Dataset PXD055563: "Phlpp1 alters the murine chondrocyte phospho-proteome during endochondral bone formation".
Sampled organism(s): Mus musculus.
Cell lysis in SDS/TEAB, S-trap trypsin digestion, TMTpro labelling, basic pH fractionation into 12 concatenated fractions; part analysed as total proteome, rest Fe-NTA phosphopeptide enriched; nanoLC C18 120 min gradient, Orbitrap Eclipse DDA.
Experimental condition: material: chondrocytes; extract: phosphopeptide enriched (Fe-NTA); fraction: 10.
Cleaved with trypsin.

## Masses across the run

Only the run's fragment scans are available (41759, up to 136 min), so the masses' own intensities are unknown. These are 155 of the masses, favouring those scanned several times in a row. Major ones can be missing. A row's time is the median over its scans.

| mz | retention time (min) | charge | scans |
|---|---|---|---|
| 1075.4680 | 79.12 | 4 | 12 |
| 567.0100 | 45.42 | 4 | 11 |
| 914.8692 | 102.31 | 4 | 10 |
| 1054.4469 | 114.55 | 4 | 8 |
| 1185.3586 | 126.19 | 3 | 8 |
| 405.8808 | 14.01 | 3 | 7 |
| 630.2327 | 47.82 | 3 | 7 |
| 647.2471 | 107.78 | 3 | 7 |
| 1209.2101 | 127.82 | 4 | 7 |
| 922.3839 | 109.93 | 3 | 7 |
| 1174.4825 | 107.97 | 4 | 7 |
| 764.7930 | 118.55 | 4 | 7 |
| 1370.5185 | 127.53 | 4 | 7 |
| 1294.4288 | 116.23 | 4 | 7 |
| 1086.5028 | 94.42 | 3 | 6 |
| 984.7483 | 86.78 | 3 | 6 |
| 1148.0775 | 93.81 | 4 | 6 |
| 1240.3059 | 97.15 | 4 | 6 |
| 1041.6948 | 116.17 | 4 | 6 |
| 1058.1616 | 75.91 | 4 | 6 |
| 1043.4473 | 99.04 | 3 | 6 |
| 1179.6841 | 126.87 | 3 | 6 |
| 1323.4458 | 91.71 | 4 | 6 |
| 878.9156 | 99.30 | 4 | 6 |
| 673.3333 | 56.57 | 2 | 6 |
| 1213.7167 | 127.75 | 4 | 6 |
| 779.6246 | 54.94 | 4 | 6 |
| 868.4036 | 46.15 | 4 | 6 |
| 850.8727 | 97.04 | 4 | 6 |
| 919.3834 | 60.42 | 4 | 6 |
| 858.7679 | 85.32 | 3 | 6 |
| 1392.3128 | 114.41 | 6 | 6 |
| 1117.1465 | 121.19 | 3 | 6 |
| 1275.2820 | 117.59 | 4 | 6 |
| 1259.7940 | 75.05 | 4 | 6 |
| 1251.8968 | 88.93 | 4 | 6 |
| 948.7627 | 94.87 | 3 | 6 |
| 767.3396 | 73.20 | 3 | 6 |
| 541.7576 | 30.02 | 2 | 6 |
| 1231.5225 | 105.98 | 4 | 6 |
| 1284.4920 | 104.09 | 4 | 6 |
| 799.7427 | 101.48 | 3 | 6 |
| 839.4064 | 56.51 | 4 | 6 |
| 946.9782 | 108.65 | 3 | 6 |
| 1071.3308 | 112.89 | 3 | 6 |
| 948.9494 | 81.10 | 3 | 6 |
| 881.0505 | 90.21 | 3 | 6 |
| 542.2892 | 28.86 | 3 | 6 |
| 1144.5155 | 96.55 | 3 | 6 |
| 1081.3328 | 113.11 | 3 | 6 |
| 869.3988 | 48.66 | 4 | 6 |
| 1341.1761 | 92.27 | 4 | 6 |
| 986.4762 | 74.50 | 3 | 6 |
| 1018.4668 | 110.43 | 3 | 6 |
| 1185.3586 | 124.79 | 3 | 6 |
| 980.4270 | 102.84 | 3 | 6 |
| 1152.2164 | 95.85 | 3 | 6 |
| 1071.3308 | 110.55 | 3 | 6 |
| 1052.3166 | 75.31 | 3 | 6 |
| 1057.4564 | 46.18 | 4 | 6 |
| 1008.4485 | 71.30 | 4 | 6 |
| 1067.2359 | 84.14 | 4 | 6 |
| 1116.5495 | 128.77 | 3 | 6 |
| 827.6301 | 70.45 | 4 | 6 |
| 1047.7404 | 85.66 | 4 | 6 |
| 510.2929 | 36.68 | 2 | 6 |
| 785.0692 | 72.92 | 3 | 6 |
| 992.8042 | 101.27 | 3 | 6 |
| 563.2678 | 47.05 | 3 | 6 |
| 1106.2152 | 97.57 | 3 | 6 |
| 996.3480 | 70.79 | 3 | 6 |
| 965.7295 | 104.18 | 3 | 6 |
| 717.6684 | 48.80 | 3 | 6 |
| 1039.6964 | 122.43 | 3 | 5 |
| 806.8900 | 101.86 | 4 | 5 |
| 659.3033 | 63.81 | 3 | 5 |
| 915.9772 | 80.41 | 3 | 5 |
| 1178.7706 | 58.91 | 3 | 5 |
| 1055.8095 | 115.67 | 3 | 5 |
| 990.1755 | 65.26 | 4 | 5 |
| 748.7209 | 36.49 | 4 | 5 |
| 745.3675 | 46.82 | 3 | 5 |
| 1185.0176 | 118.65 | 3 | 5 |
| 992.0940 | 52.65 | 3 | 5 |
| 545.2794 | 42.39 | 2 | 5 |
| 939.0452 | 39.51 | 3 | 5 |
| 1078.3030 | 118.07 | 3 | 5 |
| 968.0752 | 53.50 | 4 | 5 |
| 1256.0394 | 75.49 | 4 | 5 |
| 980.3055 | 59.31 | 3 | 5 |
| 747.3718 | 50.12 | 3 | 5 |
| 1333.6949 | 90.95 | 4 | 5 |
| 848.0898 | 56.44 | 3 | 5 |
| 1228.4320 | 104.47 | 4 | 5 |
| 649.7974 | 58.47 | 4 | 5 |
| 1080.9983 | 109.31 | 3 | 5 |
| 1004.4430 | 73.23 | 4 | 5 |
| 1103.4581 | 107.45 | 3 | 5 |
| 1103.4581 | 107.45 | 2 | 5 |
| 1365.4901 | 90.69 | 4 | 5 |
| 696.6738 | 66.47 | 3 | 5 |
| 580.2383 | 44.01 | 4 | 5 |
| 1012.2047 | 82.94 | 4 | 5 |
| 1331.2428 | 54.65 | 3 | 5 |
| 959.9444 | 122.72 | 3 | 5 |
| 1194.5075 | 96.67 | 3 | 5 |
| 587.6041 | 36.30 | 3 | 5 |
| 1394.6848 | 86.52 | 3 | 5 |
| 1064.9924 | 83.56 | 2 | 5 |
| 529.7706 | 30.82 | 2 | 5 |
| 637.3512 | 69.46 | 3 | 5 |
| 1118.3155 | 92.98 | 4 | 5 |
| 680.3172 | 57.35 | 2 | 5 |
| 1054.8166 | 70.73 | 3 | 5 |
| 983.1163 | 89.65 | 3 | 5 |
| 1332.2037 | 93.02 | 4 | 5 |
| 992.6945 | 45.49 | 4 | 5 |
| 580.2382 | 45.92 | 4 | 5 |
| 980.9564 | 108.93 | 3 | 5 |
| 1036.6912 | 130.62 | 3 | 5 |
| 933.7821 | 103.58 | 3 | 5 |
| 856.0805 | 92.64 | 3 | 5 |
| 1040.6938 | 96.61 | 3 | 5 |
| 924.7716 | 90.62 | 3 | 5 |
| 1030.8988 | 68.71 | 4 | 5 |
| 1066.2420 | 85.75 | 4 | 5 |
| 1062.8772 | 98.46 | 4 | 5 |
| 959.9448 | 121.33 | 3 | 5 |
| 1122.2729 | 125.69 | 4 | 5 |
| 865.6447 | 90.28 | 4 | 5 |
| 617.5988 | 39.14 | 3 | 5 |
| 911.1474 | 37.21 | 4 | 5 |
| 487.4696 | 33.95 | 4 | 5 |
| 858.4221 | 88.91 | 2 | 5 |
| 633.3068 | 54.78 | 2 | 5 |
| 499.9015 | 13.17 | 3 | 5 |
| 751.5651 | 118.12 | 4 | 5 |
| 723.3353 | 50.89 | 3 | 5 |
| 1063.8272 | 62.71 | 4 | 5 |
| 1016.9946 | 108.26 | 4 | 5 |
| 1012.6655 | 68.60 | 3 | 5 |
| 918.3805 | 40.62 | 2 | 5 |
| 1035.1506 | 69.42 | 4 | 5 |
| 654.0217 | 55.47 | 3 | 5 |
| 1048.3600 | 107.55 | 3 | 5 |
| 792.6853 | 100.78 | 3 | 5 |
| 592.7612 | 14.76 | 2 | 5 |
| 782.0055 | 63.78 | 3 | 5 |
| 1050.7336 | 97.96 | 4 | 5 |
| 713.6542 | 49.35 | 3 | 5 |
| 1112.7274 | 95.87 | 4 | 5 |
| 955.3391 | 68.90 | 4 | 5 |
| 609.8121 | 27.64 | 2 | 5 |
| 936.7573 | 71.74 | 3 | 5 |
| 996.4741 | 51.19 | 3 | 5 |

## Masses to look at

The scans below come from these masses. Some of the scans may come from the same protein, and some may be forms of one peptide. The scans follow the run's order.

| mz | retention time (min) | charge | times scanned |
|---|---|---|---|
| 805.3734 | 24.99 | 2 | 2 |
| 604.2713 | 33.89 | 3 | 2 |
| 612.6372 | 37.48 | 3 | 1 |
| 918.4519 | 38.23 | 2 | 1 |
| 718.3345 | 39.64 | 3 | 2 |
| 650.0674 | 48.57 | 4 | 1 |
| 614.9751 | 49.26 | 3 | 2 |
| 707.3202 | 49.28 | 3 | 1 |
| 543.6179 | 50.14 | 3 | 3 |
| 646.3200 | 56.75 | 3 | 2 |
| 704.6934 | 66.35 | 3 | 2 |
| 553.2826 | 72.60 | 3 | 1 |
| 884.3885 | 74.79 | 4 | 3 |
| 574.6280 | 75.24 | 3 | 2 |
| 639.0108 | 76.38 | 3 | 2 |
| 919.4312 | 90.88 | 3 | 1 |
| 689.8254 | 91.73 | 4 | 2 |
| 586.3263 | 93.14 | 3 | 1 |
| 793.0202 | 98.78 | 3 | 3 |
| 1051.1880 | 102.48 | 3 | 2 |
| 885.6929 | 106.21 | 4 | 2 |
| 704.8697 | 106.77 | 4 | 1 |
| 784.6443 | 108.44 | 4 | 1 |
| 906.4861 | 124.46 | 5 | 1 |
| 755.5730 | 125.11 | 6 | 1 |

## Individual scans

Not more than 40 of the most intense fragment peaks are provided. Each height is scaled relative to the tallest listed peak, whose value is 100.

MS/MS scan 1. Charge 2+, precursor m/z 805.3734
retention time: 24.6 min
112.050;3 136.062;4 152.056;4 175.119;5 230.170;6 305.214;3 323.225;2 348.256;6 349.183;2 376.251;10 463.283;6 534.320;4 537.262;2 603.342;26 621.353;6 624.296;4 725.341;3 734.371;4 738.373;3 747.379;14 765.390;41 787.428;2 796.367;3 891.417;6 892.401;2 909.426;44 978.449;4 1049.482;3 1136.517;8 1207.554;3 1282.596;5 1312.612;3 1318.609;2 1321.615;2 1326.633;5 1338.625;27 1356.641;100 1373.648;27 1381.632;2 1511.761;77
Ion assignments: 175.119 [y1] | 305.214 [cleaved tag] | 348.256 [a1] | 349.183 [y3] | 376.251 [b1] | 463.283 [b2] | 534.320 [b3] | 537.262 [y5] | 603.342 [b4-H3PO4] | 624.296 [y6] | 725.341 [y7] | 787.428 [b6-H3PO4] | 796.367 [prec-H2O++] | 891.417 [y9-H2O] | 892.401 [y9-NH3] | 909.426 [y9] | 978.449 [y10-H3PO4] | 1049.482 [y11-H3PO4] | 1136.517 [y12-H3PO4]
Best hit: [TMTpro]-ASAS[Phospho]PSTSSTSSR (98%)

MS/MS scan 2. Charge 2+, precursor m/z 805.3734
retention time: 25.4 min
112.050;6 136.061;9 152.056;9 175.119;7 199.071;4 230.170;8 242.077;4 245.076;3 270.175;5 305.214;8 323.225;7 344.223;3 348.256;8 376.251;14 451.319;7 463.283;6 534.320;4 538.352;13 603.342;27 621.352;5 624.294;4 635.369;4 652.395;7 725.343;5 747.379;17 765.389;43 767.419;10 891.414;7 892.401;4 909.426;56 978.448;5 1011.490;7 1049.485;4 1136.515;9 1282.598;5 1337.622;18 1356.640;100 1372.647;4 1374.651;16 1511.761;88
Same precursor as scan 1. The peaks in common include scan 1's b1, b2, b3, y1, y6, y7 and y9.
Ion assignments: 175.119 [y1] | 305.214 [cleaved tag] | 348.256 [a1] | 376.251 [b1] | 463.283 [b2] | 534.320 [b3] | 603.342 [b4-H3PO4] | 624.294 [y6] | 725.343 [y7] | 891.414 [y9-H2O] | 892.401 [y9-NH3] | 909.426 [y9] | 978.448 [y10-H3PO4] | 1049.485 [y11-H3PO4] | 1136.515 [y12-H3PO4]
Best hit: [TMTpro]-ASAS[Phospho]PSTSSTSSR (95%)

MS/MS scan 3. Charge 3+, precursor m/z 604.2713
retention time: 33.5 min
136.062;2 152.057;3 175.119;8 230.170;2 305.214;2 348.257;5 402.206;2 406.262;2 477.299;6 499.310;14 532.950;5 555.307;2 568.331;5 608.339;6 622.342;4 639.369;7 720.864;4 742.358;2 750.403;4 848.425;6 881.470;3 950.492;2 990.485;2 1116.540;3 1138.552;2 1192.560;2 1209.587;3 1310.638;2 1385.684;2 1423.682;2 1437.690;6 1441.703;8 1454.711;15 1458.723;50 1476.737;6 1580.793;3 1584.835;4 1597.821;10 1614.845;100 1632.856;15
Ion assignments: 175.119 [y1] | 305.214 [cleaved tag] | 406.262 [b1] | 477.299 [b2] | 499.310 [y4] | 568.331 [y5-H3PO4] | 608.339 [b3] | 639.369 [y6-H3PO4] | 848.425 [b6-H3PO4] | 881.470 [y8-H3PO4]
Best hit: [TMTpro]-TAMGS[Phospho]NQAS[Phospho]PARR (99%)

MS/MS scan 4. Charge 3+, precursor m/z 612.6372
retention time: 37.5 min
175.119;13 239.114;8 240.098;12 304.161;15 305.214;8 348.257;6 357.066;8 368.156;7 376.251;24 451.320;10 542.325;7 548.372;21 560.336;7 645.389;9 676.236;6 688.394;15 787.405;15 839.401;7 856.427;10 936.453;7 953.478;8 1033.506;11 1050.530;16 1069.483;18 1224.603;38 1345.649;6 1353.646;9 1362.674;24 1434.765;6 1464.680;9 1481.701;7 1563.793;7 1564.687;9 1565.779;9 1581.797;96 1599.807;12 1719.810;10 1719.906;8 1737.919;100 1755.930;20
Ion assignments: 175.119 [y1] | 304.161 [y2] | 305.214 [cleaved tag] | 348.257 [a1] | 376.251 [b1] | 542.325 [b3-H2O] | 560.336 [b3] | 688.394 [b4] | 787.405 [y6] | 856.427 [y7-H3PO4] | 953.478 [y8-H3PO4] | 1050.530 [y9-H3PO4] | 1362.674 [y12-H3PO4] | 1434.765 [b11-H3PO4]
Best hit: [TMTpro]-APSQPPS[Phospho]PTREER (98%)

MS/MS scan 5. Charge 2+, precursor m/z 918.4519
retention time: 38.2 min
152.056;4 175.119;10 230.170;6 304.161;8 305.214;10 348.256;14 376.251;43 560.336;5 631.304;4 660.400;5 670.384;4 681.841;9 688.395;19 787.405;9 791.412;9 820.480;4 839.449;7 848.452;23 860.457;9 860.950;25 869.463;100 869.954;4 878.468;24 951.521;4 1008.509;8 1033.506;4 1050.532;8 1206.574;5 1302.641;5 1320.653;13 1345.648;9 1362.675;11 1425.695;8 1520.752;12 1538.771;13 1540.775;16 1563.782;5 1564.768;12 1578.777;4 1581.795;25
Same neutral mass as scan 4, in a different charge state. Shared peaks include that scan's b1, b3, b4, y1, y2 and y6.
Ion assignments: 175.119 [y1] | 304.161 [y2] | 305.214 [cleaved tag] | 348.256 [a1] | 376.251 [b1] | 560.336 [b3] | 660.400 [a4] | 670.384 [b4-H2O] | 681.841 [y12-H3PO4++] | 688.395 [b4] | 787.405 [y6] | 869.463 [prec-H3PO4++] | 951.521 [b7-H3PO4] | 1050.532 [y9-H3PO4] | 1362.675 [y12-H3PO4]
Best hit: [TMTpro]-APSQPPS[Phospho]PTREER (98%)

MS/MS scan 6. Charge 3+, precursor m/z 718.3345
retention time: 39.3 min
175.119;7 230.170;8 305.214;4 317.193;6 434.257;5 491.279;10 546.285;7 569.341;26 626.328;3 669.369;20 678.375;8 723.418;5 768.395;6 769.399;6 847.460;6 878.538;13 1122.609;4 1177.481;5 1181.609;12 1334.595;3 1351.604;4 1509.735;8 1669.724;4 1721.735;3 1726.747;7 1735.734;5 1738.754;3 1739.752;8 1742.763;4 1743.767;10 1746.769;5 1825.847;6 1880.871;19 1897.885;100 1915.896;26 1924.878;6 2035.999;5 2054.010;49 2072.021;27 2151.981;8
Ion assignments: 175.119 [y1] | 305.214 [cleaved tag] | 317.193 [y3] | 546.285 [b3-H3PO4] | 626.328 [y8++] | 878.538 [y5] | 1122.609 [y7] | 1177.481 [b8-H3PO4] | 1509.735 [y10]
Best hit: [TMTpro]-GS[Phospho]DEEEEDK[TMTpro]EAAR (95%)

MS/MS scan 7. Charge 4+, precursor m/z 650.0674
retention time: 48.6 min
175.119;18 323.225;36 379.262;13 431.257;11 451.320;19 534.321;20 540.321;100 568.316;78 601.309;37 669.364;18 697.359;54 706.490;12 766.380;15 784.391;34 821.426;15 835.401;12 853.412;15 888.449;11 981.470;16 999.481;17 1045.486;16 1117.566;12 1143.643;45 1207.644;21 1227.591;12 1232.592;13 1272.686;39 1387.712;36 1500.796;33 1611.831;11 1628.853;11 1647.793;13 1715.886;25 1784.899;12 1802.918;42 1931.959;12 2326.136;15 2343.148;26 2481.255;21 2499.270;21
Ion assignments: none
Best hit: no reliable match

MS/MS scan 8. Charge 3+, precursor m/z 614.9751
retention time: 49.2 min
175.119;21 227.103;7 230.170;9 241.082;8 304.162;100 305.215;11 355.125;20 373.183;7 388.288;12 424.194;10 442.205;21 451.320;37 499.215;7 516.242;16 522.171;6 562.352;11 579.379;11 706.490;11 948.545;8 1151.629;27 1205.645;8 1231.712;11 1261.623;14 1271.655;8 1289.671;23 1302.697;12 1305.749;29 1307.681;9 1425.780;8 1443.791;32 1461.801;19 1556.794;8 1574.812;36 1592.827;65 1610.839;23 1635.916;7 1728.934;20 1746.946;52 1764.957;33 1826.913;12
Ion assignments: none
Best hit: no reliable match

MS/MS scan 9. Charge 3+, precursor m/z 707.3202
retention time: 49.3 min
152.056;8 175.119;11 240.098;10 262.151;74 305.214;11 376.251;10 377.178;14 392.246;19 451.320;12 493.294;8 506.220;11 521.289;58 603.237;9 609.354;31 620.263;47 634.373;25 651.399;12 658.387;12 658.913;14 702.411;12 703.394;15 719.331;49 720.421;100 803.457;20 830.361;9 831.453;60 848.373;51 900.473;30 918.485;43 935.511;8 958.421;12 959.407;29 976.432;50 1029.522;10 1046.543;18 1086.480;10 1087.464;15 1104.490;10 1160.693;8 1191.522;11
Ion assignments: 175.119 [y1] | 262.151 [y2] | 305.214 [cleaved tag] | 377.178 [y3] | 392.246 [b1] | 493.294 [a2] | 506.220 [y4] | 521.289 [b2] | 603.237 [y5-NH3] | 620.263 [y5] | 634.373 [b3] | 703.394 [b4-H3PO4] | 719.331 [y6] | 830.361 [y7-H2O] | 831.453 [b5-H3PO4] | 848.373 [y7] | 918.485 [b6-H3PO4] | 958.421 [y8-H2O] | 959.407 [y8-NH3] | 976.432 [y8] | 1046.543 [b7-H3PO4] | 1086.480 [y9-H2O] | 1087.464 [y9-NH3] | 1104.490 [y9] | 1191.522 [y10]
Best hit: [TMTpro]-SELS[Phospho]QSQQEVNEDSR (98%)

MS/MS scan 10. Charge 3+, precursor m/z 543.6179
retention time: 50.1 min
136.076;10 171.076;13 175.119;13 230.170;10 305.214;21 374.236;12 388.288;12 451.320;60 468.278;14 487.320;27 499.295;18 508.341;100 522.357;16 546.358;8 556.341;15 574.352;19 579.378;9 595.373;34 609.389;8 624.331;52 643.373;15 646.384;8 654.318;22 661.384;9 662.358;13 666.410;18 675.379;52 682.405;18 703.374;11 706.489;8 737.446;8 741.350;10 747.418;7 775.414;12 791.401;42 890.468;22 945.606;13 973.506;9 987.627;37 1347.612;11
Ion assignments: 305.214 [cleaved tag] | 451.320 [y1] | 487.320 [b2-H3PO4] | 508.341 [y2] | 574.352 [b3-H3PO4] | 595.373 [y3] | 654.318 [b3-H2O] | 661.384 [b4-H3PO4] | 682.405 [y4] | 741.350 [b4-H2O]
Best hit: [TMTpro]-S[Phospho]LSSTSSSGK[TMTpro] (98%)

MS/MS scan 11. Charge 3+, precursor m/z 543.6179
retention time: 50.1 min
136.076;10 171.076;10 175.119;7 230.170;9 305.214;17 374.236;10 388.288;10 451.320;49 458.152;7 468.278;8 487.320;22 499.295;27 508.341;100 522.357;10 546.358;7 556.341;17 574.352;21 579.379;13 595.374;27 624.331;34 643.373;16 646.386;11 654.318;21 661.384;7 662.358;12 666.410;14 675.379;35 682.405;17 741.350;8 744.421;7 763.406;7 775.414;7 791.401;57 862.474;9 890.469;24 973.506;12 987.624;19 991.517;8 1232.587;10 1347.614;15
The same precursor as scan 10 and at about the same time. Recurring here: that scan's y1, y2, y3 and y4.
Ion assignments: 305.214 [cleaved tag] | 451.320 [y1] | 487.320 [b2-H3PO4] | 508.341 [y2] | 574.352 [b3-H3PO4] | 595.374 [y3] | 654.318 [b3-H2O] | 661.384 [b4-H3PO4] | 682.405 [y4] | 741.350 [b4-H2O]
Best hit: [TMTpro]-S[Phospho]LSSTSSSGK[TMTpro] (98%)

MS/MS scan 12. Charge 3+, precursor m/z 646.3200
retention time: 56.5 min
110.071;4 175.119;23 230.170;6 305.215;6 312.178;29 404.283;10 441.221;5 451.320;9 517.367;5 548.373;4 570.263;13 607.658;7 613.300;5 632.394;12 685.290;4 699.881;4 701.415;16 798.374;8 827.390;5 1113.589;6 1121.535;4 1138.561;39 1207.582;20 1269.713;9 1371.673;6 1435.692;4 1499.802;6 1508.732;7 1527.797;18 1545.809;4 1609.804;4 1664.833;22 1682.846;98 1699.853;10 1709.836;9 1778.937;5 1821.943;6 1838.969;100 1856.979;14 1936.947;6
Ion assignments: 110.071 [imm. H] | 175.119 [y1] | 305.215 [cleaved tag] | 312.178 [y2] | 404.283 [b1] | 441.221 [y3] | 517.367 [b2] | 570.263 [y4] | 632.394 [b3] | 685.290 [y5] | 699.881 [b10-H3PO4++] | 701.415 [b4-H3PO4] | 798.374 [y6] | 1121.535 [y9-NH3] | 1138.561 [y9] | 1207.582 [y10-H3PO4] | 1269.713 [b9-H3PO4] | 1435.692 [y12-H3PO4] | 1527.797 [b11-H3PO4] | 1936.947 [prec]
Best hit: [TMTpro]-VLDS[Phospho]PSRLDEEHR (99%)

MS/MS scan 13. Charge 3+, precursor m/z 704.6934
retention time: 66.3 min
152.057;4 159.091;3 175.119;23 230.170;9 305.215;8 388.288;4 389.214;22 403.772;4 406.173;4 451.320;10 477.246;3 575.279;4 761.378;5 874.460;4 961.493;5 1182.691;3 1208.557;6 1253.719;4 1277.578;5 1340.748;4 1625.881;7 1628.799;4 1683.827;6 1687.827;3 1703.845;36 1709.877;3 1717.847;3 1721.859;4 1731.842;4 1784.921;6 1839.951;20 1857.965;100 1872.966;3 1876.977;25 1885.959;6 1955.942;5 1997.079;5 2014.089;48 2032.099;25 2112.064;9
Ion assignments: 175.119 [y1] | 305.215 [cleaved tag] | 389.214 [y3] | 403.772 [b2-H3PO4++] | 575.279 [y5] | 761.378 [y7] | 874.460 [y8] | 961.493 [y9] | 1208.557 [y11] | 1253.719 [b6-H3PO4] | 1277.578 [y12-H3PO4] | 1340.748 [b7-H3PO4] | 1625.881 [b10-H3PO4] | 2112.064 [prec]
Best hit: [TMTpro]-K[TMTpro]S[Phospho]SC[Carbamidomethyl]SLSVADVDR (99%)

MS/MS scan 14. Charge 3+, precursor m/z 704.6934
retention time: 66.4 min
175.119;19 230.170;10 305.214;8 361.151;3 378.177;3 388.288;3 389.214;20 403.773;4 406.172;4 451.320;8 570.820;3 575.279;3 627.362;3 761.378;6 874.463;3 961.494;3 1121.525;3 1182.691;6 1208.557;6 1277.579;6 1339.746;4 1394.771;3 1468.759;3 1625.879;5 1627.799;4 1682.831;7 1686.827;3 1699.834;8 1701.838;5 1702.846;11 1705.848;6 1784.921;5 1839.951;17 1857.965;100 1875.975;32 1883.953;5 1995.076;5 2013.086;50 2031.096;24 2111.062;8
The same precursor as scan 13 and at about the same time. The peaks in common include scan 13's y1, y3, y5, y7, y8, y9 and y11.
Ion assignments: 175.119 [y1] | 305.214 [cleaved tag] | 361.151 [internal-C[Carbamidomethyl]SL] | 389.214 [y3] | 403.773 [b2-H3PO4++] | 570.820 [b5-H3PO4++] | 575.279 [y5] | 627.362 [b6-H3PO4++] | 761.378 [y7] | 874.463 [y8] | 961.494 [y9] | 1121.525 [y10] | 1208.557 [y11] | 1277.579 [y12-H3PO4] | 1625.879 [b10-H3PO4] | 1705.848 [b10-H2O]
Best hit: [TMTpro]-K[TMTpro]S[Phospho]SC[Carbamidomethyl]SLSVADVDR (99%)

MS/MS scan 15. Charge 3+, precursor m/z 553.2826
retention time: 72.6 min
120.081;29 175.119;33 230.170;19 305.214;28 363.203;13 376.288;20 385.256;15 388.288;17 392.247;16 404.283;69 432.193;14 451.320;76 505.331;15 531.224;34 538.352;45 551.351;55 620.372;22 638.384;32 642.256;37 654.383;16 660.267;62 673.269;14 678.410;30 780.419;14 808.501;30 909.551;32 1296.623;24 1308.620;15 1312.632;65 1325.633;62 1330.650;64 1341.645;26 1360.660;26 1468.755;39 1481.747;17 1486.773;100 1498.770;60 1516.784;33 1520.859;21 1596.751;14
Ion assignments: 120.081 [imm. F] | 305.214 [cleaved tag] | 376.288 [a1] | 404.283 [b1] | 451.320 [y1] | 538.352 [y2] | 551.351 [b2] | 620.372 [b3-H2O] | 638.384 [b3] | 678.410 [y4-H3PO4]
Best hit: [TMTpro]-VFSEDGT[Phospho]SK[TMTpro] (95%)

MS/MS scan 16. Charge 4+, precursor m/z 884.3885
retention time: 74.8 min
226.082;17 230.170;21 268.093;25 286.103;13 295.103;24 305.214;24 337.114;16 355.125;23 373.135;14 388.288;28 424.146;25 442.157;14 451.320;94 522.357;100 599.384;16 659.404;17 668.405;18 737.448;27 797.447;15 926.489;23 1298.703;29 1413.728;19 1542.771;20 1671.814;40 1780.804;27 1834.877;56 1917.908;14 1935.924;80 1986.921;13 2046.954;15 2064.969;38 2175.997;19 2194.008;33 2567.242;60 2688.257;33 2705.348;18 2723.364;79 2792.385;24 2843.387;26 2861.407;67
Ion assignments: 286.103 [b3-H3PO4] | 305.214 [cleaved tag] | 373.135 [b4-H3PO4] | 451.320 [y1] | 522.357 [y2] | 659.404 [internal-PK[TMTpro]E] | 737.448 [y4] | 1298.703 [y8] | 1413.728 [y9] | 1542.771 [y10] | 1671.814 [y11] | 1834.877 [y12] | 1917.908 [y13-H2O] | 1935.924 [y13] | 2046.954 [y14-H2O] | 2064.969 [y14] | 2175.997 [y15-H2O] | 2194.008 [y15] | 2705.348 [y17-H2O] | 2723.364 [y17] | 2792.385 [y18-H3PO4]
Best hit: [Acetyl]-SSS[Phospho]SSSS[Phospho]PK[TMTpro]EETYEEDREFESQAK[TMTpro] (20%); alternatively [Acetyl]-SS[Phospho]SSSSS[Phospho]PK[TMTpro]EETYEEDREFESQAK[TMTpro] (20%); alternatively [Acetyl]-S[Phospho]SSSSSS[Phospho]PK[TMTpro]EETYEEDREFESQAK[TMTpro] (15%)

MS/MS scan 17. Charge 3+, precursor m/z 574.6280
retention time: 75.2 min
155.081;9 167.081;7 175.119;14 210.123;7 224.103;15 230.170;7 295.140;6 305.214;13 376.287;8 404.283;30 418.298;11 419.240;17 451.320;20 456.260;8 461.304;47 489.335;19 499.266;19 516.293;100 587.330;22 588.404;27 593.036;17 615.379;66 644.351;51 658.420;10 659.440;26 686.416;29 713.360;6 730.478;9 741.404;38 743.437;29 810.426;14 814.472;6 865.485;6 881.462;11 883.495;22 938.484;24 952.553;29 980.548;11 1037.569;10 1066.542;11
Ion assignments: 155.081 [internal-GP] | 175.119 [y1] | 210.123 [y3++] | 305.214 [cleaved tag] | 376.287 [a1] | 404.283 [b1] | 419.240 [y3] | 461.304 [b2] | 499.266 [y4-NH3] | 516.293 [y4] | 587.330 [y5] | 615.379 [b4] | 644.351 [y6] | 658.420 [a5] | 686.416 [b5] | 741.404 [y7] | 743.437 [b6] | 810.426 [y8-H3PO4] | 814.472 [b7] | 881.462 [y9-H3PO4] | 883.495 [b8-H3PO4] | 938.484 [y10-H3PO4] | 980.548 [b9-H3PO4] | 1037.569 [b10-H3PO4] | 1066.542 [y12-H3PO4]
Best hit: [TMTpro]-VGPGAGAS[Phospho]PGAPPFR (99%)

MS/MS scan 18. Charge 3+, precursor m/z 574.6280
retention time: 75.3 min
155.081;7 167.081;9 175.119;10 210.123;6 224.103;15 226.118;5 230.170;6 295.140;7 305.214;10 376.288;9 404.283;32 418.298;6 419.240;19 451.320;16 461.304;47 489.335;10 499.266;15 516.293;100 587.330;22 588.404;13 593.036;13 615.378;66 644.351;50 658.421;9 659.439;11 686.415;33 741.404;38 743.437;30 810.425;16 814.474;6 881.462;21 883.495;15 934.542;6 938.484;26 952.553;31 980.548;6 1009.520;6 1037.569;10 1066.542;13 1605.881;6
The same precursor as scan 17 and at about the same time. The peaks in common include scan 17's b7, y1, y3, y3++, y4, y5, y6 and y7.
Ion assignments: 155.081 [internal-GP] | 175.119 [y1] | 210.123 [y3++] | 226.118 [internal-PGA] | 305.214 [cleaved tag] | 376.288 [a1] | 404.283 [b1] | 419.240 [y3] | 461.304 [b2] | 499.266 [y4-NH3] | 516.293 [y4] | 587.330 [y5] | 615.378 [b4] | 644.351 [y6] | 658.421 [a5] | 686.415 [b5] | 741.404 [y7] | 743.437 [b6] | 810.425 [y8-H3PO4] | 814.474 [b7] | 881.462 [y9-H3PO4] | 883.495 [b8-H3PO4] | 938.484 [y10-H3PO4] | 980.548 [b9-H3PO4] | 1009.520 [y11-H3PO4] | 1037.569 [b10-H3PO4] | 1066.542 [y12-H3PO4]
Best hit: [TMTpro]-VGPGAGAS[Phospho]PGAPPFR (99%)

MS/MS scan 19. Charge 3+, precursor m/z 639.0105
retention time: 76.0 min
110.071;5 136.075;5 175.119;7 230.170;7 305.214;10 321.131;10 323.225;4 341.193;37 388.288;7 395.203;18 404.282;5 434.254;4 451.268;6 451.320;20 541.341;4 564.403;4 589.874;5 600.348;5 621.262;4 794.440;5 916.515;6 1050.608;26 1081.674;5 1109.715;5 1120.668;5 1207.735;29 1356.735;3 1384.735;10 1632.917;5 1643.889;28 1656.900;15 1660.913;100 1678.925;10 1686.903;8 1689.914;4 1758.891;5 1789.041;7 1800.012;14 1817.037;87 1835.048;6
Ion assignments: 110.071 [imm. H] | 305.214 [cleaved tag] | 404.282 [b1] | 434.254 [b6-H3PO4++] | 451.320 [y1] | 541.341 [b2]
Best hit: [TMTpro]-VHISGS[Phospho]VDGLDK[TMTpro] (50%); alternatively [TMTpro]-VHIS[Phospho]GSVDGLDK[TMTpro] (40%)

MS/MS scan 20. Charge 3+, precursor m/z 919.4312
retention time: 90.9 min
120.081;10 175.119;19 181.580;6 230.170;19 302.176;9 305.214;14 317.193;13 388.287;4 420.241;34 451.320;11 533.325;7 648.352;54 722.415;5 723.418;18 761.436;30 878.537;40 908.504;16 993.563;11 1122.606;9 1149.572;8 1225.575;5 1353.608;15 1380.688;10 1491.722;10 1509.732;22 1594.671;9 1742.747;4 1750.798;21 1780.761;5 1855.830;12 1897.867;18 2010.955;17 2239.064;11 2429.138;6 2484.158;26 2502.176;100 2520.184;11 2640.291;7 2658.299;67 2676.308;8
Relative to scan 6, the neutral mass is about 603.29 Da heavier. The peaks in common include scan 6's y1, y3, y5, y7 and y10.
Ion assignments: 120.081 [imm. F] | 175.119 [y1] | 305.214 [cleaved tag] | 317.193 [y3] | 420.241 [b1] | 533.325 [b2] | 648.352 [b3] | 761.436 [b4] | 878.537 [y5] | 908.504 [b5] | 993.563 [y6] | 1122.606 [y7] | 1149.572 [b8-H3PO4] | 1380.688 [y9] | 1491.722 [y10-H2O] | 1509.732 [y10] | 1750.798 [y13-H3PO4] | 1780.761 [b13-H3PO4] | 1897.867 [y14-H3PO4] | 2010.955 [y15-H3PO4] | 2239.064 [y17-H3PO4]
Best hit: [TMTpro]-DIDLFGS[Phospho]DEEEEDK[TMTpro]EAAR (99%)

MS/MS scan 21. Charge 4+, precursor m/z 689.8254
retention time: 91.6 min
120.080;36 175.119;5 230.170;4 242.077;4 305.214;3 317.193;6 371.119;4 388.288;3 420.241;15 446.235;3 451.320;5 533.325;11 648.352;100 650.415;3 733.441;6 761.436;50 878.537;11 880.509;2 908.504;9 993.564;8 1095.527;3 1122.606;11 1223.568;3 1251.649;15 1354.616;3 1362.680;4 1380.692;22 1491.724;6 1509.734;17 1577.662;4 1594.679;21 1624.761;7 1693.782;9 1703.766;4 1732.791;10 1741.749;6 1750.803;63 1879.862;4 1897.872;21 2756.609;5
The same neutral mass as scan 20, at another charge. Shared peaks include that scan's b5, y1, y3, y5, y6, y7, y9 and y10.
Ion assignments: 120.080 [imm. F] | 175.119 [y1] | 305.214 [cleaved tag] | 317.193 [y3] | 420.241 [b1] | 446.235 [y4] | 533.325 [b2] | 648.352 [b3] | 733.441 [a4] | 761.436 [b4] | 878.537 [y5] | 880.509 [a5] | 908.504 [b5] | 993.564 [y6] | 1122.606 [y7] | 1251.649 [y8] | 1362.680 [y9-H2O] | 1380.692 [y9] | 1491.724 [y10-H2O] | 1509.734 [y10] | 1624.761 [y11] | 1693.782 [y12-H3PO4] | 1750.803 [y13-H3PO4] | 1897.872 [y14-H3PO4]
Best hit: [TMTpro]-DIDLFGS[Phospho]DEEEEDK[TMTpro]EAAR (99%)

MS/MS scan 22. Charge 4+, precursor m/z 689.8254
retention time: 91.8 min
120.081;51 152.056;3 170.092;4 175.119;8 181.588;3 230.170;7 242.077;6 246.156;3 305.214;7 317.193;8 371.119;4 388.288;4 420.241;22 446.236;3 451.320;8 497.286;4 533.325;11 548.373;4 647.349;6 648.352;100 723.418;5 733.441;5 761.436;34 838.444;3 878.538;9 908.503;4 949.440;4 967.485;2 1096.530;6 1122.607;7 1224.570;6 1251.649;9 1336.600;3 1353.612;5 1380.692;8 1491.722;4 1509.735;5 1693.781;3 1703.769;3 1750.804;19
Same precursor as scan 21 and at about the same time. Recurring here: that scan's y1, y3, y4, y5, y7, y8, y9 and y10.
Ion assignments: 120.081 [imm. F] | 175.119 [y1] | 246.156 [y2] | 305.214 [cleaved tag] | 317.193 [y3] | 420.241 [b1] | 446.236 [y4] | 497.286 [y6++] | 533.325 [b2] | 648.352 [b3] | 733.441 [a4] | 761.436 [b4] | 878.538 [y5] | 908.503 [b5] | 949.440 [y14-H3PO4++] | 1122.607 [y7] | 1251.649 [y8] | 1380.692 [y9] | 1491.722 [y10-H2O] | 1509.735 [y10] | 1693.781 [y12-H3PO4] | 1750.804 [y13-H3PO4]
Best hit: [TMTpro]-DIDLFGS[Phospho]DEEEEDK[TMTpro]EAAR (99%)

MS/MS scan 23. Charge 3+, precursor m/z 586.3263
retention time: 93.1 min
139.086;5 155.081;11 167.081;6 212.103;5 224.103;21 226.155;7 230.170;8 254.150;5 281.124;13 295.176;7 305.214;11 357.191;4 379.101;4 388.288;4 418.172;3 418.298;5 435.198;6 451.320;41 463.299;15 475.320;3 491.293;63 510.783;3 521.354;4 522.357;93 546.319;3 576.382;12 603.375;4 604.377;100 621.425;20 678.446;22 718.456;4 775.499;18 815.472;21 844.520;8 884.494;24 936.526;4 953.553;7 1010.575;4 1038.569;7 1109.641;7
Ion assignments: 155.081 [internal-PG] | 212.103 [internal-PN] | 254.150 [internal-PGV] | 305.214 [cleaved tag] | 379.101 [internal-PNS[Phospho]] | 451.320 [y1] | 463.299 [a1] | 491.293 [b1] | 522.357 [y2] | 576.382 [a2] | 604.377 [b2] | 621.425 [y3] | 678.446 [y4] | 775.499 [y5] | 815.472 [b4] | 844.520 [y6-H3PO4] | 884.494 [b5-H3PO4] | 1038.569 [b7-H3PO4]
Best hit: [TMTpro]-WLPNS[Phospho]PGVAK[TMTpro] (99%)

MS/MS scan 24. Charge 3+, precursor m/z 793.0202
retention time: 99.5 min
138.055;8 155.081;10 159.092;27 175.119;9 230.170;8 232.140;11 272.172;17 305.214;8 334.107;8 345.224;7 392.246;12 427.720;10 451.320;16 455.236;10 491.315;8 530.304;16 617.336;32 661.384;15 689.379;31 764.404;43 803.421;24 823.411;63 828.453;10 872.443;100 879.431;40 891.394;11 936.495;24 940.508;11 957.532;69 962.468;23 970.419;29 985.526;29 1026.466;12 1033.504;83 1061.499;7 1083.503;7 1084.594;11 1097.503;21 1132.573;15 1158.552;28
Ion assignments: 175.119 [y1] | 232.140 [y2] | 305.214 [cleaved tag] | 334.107 [internal-AM[Oxidation]D] | 345.224 [y3] | 392.246 [b1] | 491.315 [b2] | 530.304 [y5] | 617.336 [y6] | 689.379 [b4-H3PO4] | 764.404 [y7] | 803.421 [b5-H3PO4] | 879.431 [y8] | 962.468 [y9-CH4SO] | 970.419 [b6-H3PO4] | 1026.466 [y9] | 1033.504 [y10-CH4SO] | 1083.503 [b7-H3PO4] | 1097.503 [y10] | 1132.573 [y11-CH4SO]
Best hit: [TMTpro]-SVS[Phospho]ENS[Phospho]LVAM[Oxidation]DFSGQIGR (99%)

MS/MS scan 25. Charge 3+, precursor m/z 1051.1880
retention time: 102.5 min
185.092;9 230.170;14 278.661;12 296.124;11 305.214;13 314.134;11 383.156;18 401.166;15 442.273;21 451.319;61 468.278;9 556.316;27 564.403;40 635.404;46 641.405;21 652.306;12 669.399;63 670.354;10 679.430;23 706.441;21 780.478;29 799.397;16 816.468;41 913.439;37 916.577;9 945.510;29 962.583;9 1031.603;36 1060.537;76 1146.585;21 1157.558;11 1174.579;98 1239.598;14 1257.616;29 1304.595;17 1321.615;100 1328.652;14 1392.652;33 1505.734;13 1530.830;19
Ion assignments: 185.092 [internal-PS] | 278.661 [b2++] | 296.124 [internal-PSE-H2O] | 305.214 [cleaved tag] | 314.134 [internal-PSE] | 401.166 [internal-PSES] | 442.273 [b1] | 451.319 [y1] | 556.316 [b2] | 564.403 [y2] | 641.405 [a3] | 652.306 [b8-H2O++] | 669.399 [b3] | 679.430 [y3] | 780.478 [y4] | 816.468 [b4] | 945.510 [b5] | 962.583 [y6-H3PO4] | 1060.537 [b6] | 1146.585 [a7] | 1157.558 [b7-NH3] | 1174.579 [b7] | 1257.616 [b8-CH4SO] | 1304.595 [b8-NH3] | 1321.615 [b8] | 1328.652 [b9-CH4SO] | 1392.652 [b9] | 1505.734 [b10]
Best hit: [TMTpro]-HNLFEDNM[Oxidation]ALPSESVSS[Phospho]LTDLK[TMTpro] (75%); alternatively [TMTpro]-HNLFEDNM[Oxidation]ALPSESVS[Phospho]SLTDLK[TMTpro] (15%); alternatively [TMTpro]-HNLFEDNM[Oxidation]ALPSES[Phospho]VSSLTDLK[TMTpro] (5%); alternatively [TMTpro]-HNLFEDNM[Oxidation]ALPS[Phospho]ESVSSLTDLK[TMTpro] (5%)

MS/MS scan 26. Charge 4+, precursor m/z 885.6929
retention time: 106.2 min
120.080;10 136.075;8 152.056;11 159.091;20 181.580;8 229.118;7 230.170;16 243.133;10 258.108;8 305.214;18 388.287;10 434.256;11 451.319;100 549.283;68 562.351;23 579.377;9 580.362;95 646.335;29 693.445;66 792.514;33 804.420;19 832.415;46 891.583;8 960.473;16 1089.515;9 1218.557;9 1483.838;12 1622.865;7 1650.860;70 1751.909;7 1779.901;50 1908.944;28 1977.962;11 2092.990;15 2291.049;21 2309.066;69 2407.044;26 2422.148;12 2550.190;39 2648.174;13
Ion assignments: 159.091 [imm. W] | 229.118 [internal-DL] | 243.133 [internal-LE] | 258.108 [internal-QE] | 305.214 [cleaved tag] | 434.256 [b1] | 451.319 [y1] | 549.283 [b2] | 562.351 [y2-H2O] | 580.362 [y2] | 646.335 [b3] | 693.445 [y3] | 792.514 [y4] | 804.420 [a4] | 832.415 [b4] | 891.583 [y5] | 960.473 [b5] | 1089.515 [b6] | 1218.557 [b7] | 1622.865 [a8] | 1650.860 [b8] | 1751.909 [a9] | 1779.901 [b9] | 1908.944 [b10] | 1977.962 [b11-H3PO4] | 2092.990 [b12-H3PO4] | 2309.066 [b14-H3PO4] | 2407.044 [b14] | 2422.148 [b15-H3PO4]
Best hit: [TMTpro]-EDPWQEEK[TMTpro]EES[Phospho]DTDLEVVLEK[TMTpro] (75%); alternatively [TMTpro]-EDPWQEEK[TMTpro]EESDT[Phospho]DLEVVLEK[TMTpro] (25%)

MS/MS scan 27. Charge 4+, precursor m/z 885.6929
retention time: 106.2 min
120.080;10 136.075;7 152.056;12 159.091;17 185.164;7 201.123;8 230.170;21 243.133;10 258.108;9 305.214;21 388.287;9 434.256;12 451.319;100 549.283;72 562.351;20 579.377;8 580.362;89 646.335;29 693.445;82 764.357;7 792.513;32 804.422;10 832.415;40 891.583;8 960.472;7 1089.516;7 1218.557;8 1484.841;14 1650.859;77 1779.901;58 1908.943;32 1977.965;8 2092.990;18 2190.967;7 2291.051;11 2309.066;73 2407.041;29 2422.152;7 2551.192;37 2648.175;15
Ion assignments: 159.091 [imm. W] | 243.133 [internal-LE] | 258.108 [internal-QE] | 305.214 [cleaved tag] | 434.256 [b1] | 451.319 [y1] | 549.283 [b2] | 562.351 [y2-H2O] | 580.362 [y2] | 646.335 [b3] | 693.445 [y3] | 792.513 [y4] | 804.422 [a4] | 832.415 [b4] | 891.583 [y5] | 960.472 [b5] | 1089.516 [b6] | 1218.557 [b7] | 1650.859 [b8] | 1779.901 [b9] | 1908.943 [b10] | 1977.965 [b11-H3PO4] | 2092.990 [b12-H3PO4] | 2190.967 [b12] | 2309.066 [b14-H3PO4] | 2407.041 [b14] | 2422.152 [b15-H3PO4] | 2551.192 [b16-H3PO4]
Best hit: [TMTpro]-EDPWQEEK[TMTpro]EES[Phospho]DTDLEVVLEK[TMTpro] (80%); alternatively [TMTpro]-EDPWQEEK[TMTpro]EESDT[Phospho]DLEVVLEK[TMTpro] (20%)

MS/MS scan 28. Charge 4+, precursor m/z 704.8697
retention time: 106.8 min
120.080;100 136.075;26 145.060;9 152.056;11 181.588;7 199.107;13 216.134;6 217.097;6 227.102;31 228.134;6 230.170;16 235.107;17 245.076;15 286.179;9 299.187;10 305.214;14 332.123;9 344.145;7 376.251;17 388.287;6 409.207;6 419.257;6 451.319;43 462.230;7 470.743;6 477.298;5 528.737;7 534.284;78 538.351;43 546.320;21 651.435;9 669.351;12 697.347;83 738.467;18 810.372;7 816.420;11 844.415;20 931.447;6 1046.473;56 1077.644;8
Ion assignments: 305.214 [cleaved tag] | 344.145 [internal-VDE] | 376.251 [b1] | 451.319 [y1] | 477.298 [b2] | 538.351 [y2] | 546.320 [b3-H3PO4] | 651.435 [y3] | 738.467 [y4] | 810.372 [b5-H2O] | 1077.644 [y7]
Best hit: [TMTpro]-ATS[Phospho]PSNNVDEVQIPEISLSK[TMTpro] (90%)

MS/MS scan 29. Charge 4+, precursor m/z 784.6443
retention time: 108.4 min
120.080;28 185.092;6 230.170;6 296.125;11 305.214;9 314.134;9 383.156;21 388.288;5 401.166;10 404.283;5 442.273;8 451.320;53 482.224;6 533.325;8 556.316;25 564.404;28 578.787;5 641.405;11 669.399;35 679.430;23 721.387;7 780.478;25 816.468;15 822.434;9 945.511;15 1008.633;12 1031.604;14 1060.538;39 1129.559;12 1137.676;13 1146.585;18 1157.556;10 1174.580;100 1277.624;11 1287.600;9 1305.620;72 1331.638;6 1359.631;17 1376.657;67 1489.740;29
Ion assignments: 120.080 [imm. F] | 185.092 [internal-PS] | 296.125 [internal-PSE-H2O] | 305.214 [cleaved tag] | 314.134 [internal-PSE] | 401.166 [internal-PSES] | 442.273 [b1] | 451.320 [y1] | 556.316 [b2] | 564.404 [y2] | 578.787 [b7-H2O++] | 641.405 [a3] | 669.399 [b3] | 679.430 [y3] | 780.478 [y4] | 816.468 [b4] | 945.511 [b5] | 1060.538 [b6] | 1129.559 [b18-H3PO4++] | 1146.585 [a7] | 1157.556 [b7-NH3] | 1174.580 [b7] | 1277.624 [a8] | 1287.600 [b8-H2O] | 1305.620 [b8] | 1359.631 [b9-NH3] | 1376.657 [b9] | 1489.740 [b10]
Best hit: [TMTpro]-HNLFEDNMALPSESVS[Phospho]SLTDLK[TMTpro] (30%); alternatively [TMTpro]-HNLFEDNMALPSES[Phospho]VSSLTDLK[TMTpro] (25%); alternatively [TMTpro]-HNLFEDNMALPS[Phospho]ESVSSLTDLK[TMTpro] (20%); alternatively [TMTpro]-HNLFEDNMALPSESVSS[Phospho]LTDLK[TMTpro] (20%)

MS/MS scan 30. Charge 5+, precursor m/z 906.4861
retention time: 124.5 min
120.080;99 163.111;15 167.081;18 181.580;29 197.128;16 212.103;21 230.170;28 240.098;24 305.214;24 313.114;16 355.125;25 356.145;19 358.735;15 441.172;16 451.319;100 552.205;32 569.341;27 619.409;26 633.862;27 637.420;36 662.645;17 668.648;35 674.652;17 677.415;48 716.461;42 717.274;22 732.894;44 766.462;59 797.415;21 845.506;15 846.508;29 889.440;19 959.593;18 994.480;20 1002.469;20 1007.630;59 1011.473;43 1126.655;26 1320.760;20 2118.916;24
Ion assignments: 120.080 [imm. F] | 305.214 [cleaved tag] | 358.735 [y4++] | 451.319 [y1] | 619.409 [y3] | 677.415 [b4] | 716.461 [y4] | 845.506 [b6]
Best hit: [TMTpro]-TASLPAIPNPFPELTGAAPGS[Phospho]PPSVAPSSLPPPPSQPPAK[TMTpro] (25%); alternatively [TMTpro]-TASLPAIPNPFPELTGAAPGSPPSVAPSSLPPPPS[Phospho]QPPAK[TMTpro] (10%); alternatively [TMTpro]-TASLPAIPNPFPELTGAAPGSPPSVAPSS[Phospho]LPPPPSQPPAK[TMTpro] (10%); alternatively [TMTpro]-TASLPAIPNPFPELTGAAPGSPPS[Phospho]VAPSSLPPPPSQPPAK[TMTpro] (5%)

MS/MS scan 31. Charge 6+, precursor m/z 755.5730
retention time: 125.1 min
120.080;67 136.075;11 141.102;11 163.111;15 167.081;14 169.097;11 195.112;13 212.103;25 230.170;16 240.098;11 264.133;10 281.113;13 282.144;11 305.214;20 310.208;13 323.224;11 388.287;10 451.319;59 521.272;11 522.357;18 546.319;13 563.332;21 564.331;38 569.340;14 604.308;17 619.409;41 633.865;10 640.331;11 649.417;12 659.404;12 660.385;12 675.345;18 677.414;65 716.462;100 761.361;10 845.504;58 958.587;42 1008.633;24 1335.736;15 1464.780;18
Ion assignments: 120.080 [imm. F] | 141.102 [internal-PA-CO] | 169.097 [internal-PA] | 195.112 [internal-PP] | 212.103 [internal-PN] | 264.133 [internal-PPS-H2O] | 282.144 [internal-PPS] | 305.214 [cleaved tag] | 310.208 [y3++] | 451.319 [y1] | 522.357 [y2] | 546.319 [b3-H2O] | 563.332 [y8++] | 564.331 [b3] | 604.308 [internal-PPPPSQ] | 619.409 [y3] | 649.417 [a4] | 659.404 [b4-H2O] | 660.385 [y10++] | 677.414 [b4] | 716.462 [y4] | 845.504 [b6] | 958.587 [b7]
Best hit: [TMTpro]-TASLPAIPNPFPELTGAAPGS[Phospho]PPSVAPSSLPPPPSQPPAK[TMTpro] (50%); alternatively [TMTpro]-TASLPAIPNPFPELTGAAPGSPPSVAPSS[Phospho]LPPPPSQPPAK[TMTpro] (10%); alternatively [TMTpro]-TASLPAIPNPFPELTGAAPGSPPS[Phospho]VAPSSLPPPPSQPPAK[TMTpro] (10%); alternatively [TMTpro]-TASLPAIPNPFPELTGAAPGSPPSVAPS[Phospho]SLPPPPSQPPAK[TMTpro] (10%)

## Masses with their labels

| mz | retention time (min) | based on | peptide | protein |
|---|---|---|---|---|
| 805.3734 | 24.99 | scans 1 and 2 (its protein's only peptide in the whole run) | [TMTpro]-ASAS[Phospho]PSTSSTSSR | Phactr2 (rests on one peptide) |
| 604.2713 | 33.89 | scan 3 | [TMTpro]-TAMGS[Phospho]NQAS[Phospho]PARR | Niban1 |
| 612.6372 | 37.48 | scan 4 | [TMTpro]-APSQPPS[Phospho]PTREER | a variant or close relative of Gemin5 |
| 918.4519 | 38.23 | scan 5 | [TMTpro]-APSQPPS[Phospho]PTREER | a variant or close relative of Gemin5 |
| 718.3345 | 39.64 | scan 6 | [TMTpro]-GS[Phospho]DEEEEDK[TMTpro]EAAR | Eef1d |
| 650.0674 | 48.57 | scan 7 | unknown | - |
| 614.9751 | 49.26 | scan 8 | unknown | - |
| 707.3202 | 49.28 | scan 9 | [TMTpro]-SELS[Phospho]QSQQEVNEDSR | Mcc |
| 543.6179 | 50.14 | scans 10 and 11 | [TMTpro]-S[Phospho]LSSTSSSGK[TMTpro] | Mcc |
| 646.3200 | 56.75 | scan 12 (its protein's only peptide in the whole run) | [TMTpro]-VLDS[Phospho]PSRLDEEHR | Dtnb (rests on one peptide) |
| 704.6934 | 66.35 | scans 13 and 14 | [TMTpro]-K[TMTpro]S[Phospho]SC[Carbamidomethyl]SLSVADVDR | Mcc |
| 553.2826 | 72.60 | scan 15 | [TMTpro]-VFSEDGT[Phospho]SK[TMTpro] | Grb10 |
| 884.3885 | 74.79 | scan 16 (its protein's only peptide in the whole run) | [Acetyl]-SSS[Phospho]SSSS[Phospho]PK[TMTpro]EETYEEDREFESQAK[TMTpro] (only a guess) | Hnrnpll, if the peptide is right (rests on one peptide) |
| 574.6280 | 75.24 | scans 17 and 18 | [TMTpro]-VGPGAGAS[Phospho]PGAPPFR | Gemin5 |
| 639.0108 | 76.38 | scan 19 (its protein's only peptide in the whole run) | [TMTpro]-VHISGS[Phospho]VDGLDK[TMTpro] (site uncertain) | Phactr2 (rests on one peptide) |
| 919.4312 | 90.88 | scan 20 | [TMTpro]-DIDLFGS[Phospho]DEEEEDK[TMTpro]EAAR | Eef1d |
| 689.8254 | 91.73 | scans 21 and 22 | [TMTpro]-DIDLFGS[Phospho]DEEEEDK[TMTpro]EAAR | Eef1d |
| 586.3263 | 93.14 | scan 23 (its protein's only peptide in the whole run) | [TMTpro]-WLPNS[Phospho]PGVAK[TMTpro] | Mga (rests on one peptide) |
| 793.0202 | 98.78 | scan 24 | [TMTpro]-SVS[Phospho]ENS[Phospho]LVAM[Oxidation]DFSGQIGR | Grb10 |
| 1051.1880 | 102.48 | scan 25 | [TMTpro]-HNLFEDNM[Oxidation]ALPSESVSS[Phospho]LTDLK[TMTpro] (site uncertain) | Niban1 |
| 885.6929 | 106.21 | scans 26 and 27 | [TMTpro]-EDPWQEEK[TMTpro]EES[Phospho]DTDLEVVLEK[TMTpro] (site uncertain) | Knop1 |
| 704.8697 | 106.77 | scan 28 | [TMTpro]-ATS[Phospho]PSNNVDEVQIPEISLSK[TMTpro] | Knop1 |
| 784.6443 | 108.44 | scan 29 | [TMTpro]-HNLFEDNMALPSESVS[Phospho]SLTDLK[TMTpro] (site uncertain) | Niban1 |
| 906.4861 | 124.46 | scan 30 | [TMTpro]-TASLPAIPNPFPELTGAAPGS[Phospho]PPSVAPSSLPPPPSQPPAK[TMTpro] (only a guess) | Grb10, if the peptide is right |
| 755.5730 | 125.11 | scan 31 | [TMTpro]-TASLPAIPNPFPELTGAAPGS[Phospho]PPSVAPSSLPPPPSQPPAK[TMTpro] (only a guess) | Grb10, if the peptide is right |

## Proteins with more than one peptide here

- Scans 1, 2 and 19: 2 peptides of Phosphatase and actin regulator (Phactr2, Q91VK6). These scans cover residues 116-127 and 275-287 of its 673 residues.
- Scans 3, 25 and 29: 2 peptides of Protein Niban 1 (Niban1, Q3UW53). These scans cover residues 565-599 of its 926 residues.
- Scans 4, 5, 17 and 18: 2 peptides of Gem-associated protein 5 (Gemin5, Q8BX17) or of its close relatives.
- Scans 6, 20, 21 and 22: 2 peptides of Elongation factor 1-delta (Eef1d, P57776). These scans cover residues 156-173 of its 281 residues.
- Scans 9, 10, 11, 13 and 14: 3 peptides of Mutated in colorectal cancers (Mcc, E9PWI3). These scans cover residues 290-304, 353-365 and 856-865 of its 1003 residues.
- Scans 15 and 24: 2 peptides of Growth factor receptor-bound protein 10 (Grb10, Q60760). These scans cover residues 200-208 and 453-470 of its 621 residues. Scans 30 and 31 may belong here too.
- Scans 26, 27 and 28: 2 peptides of Lysine-rich nucleolar protein 1 (Knop1, Q9Z2Q2). These scans cover residues 55-74 and 302-322 of its 478 residues.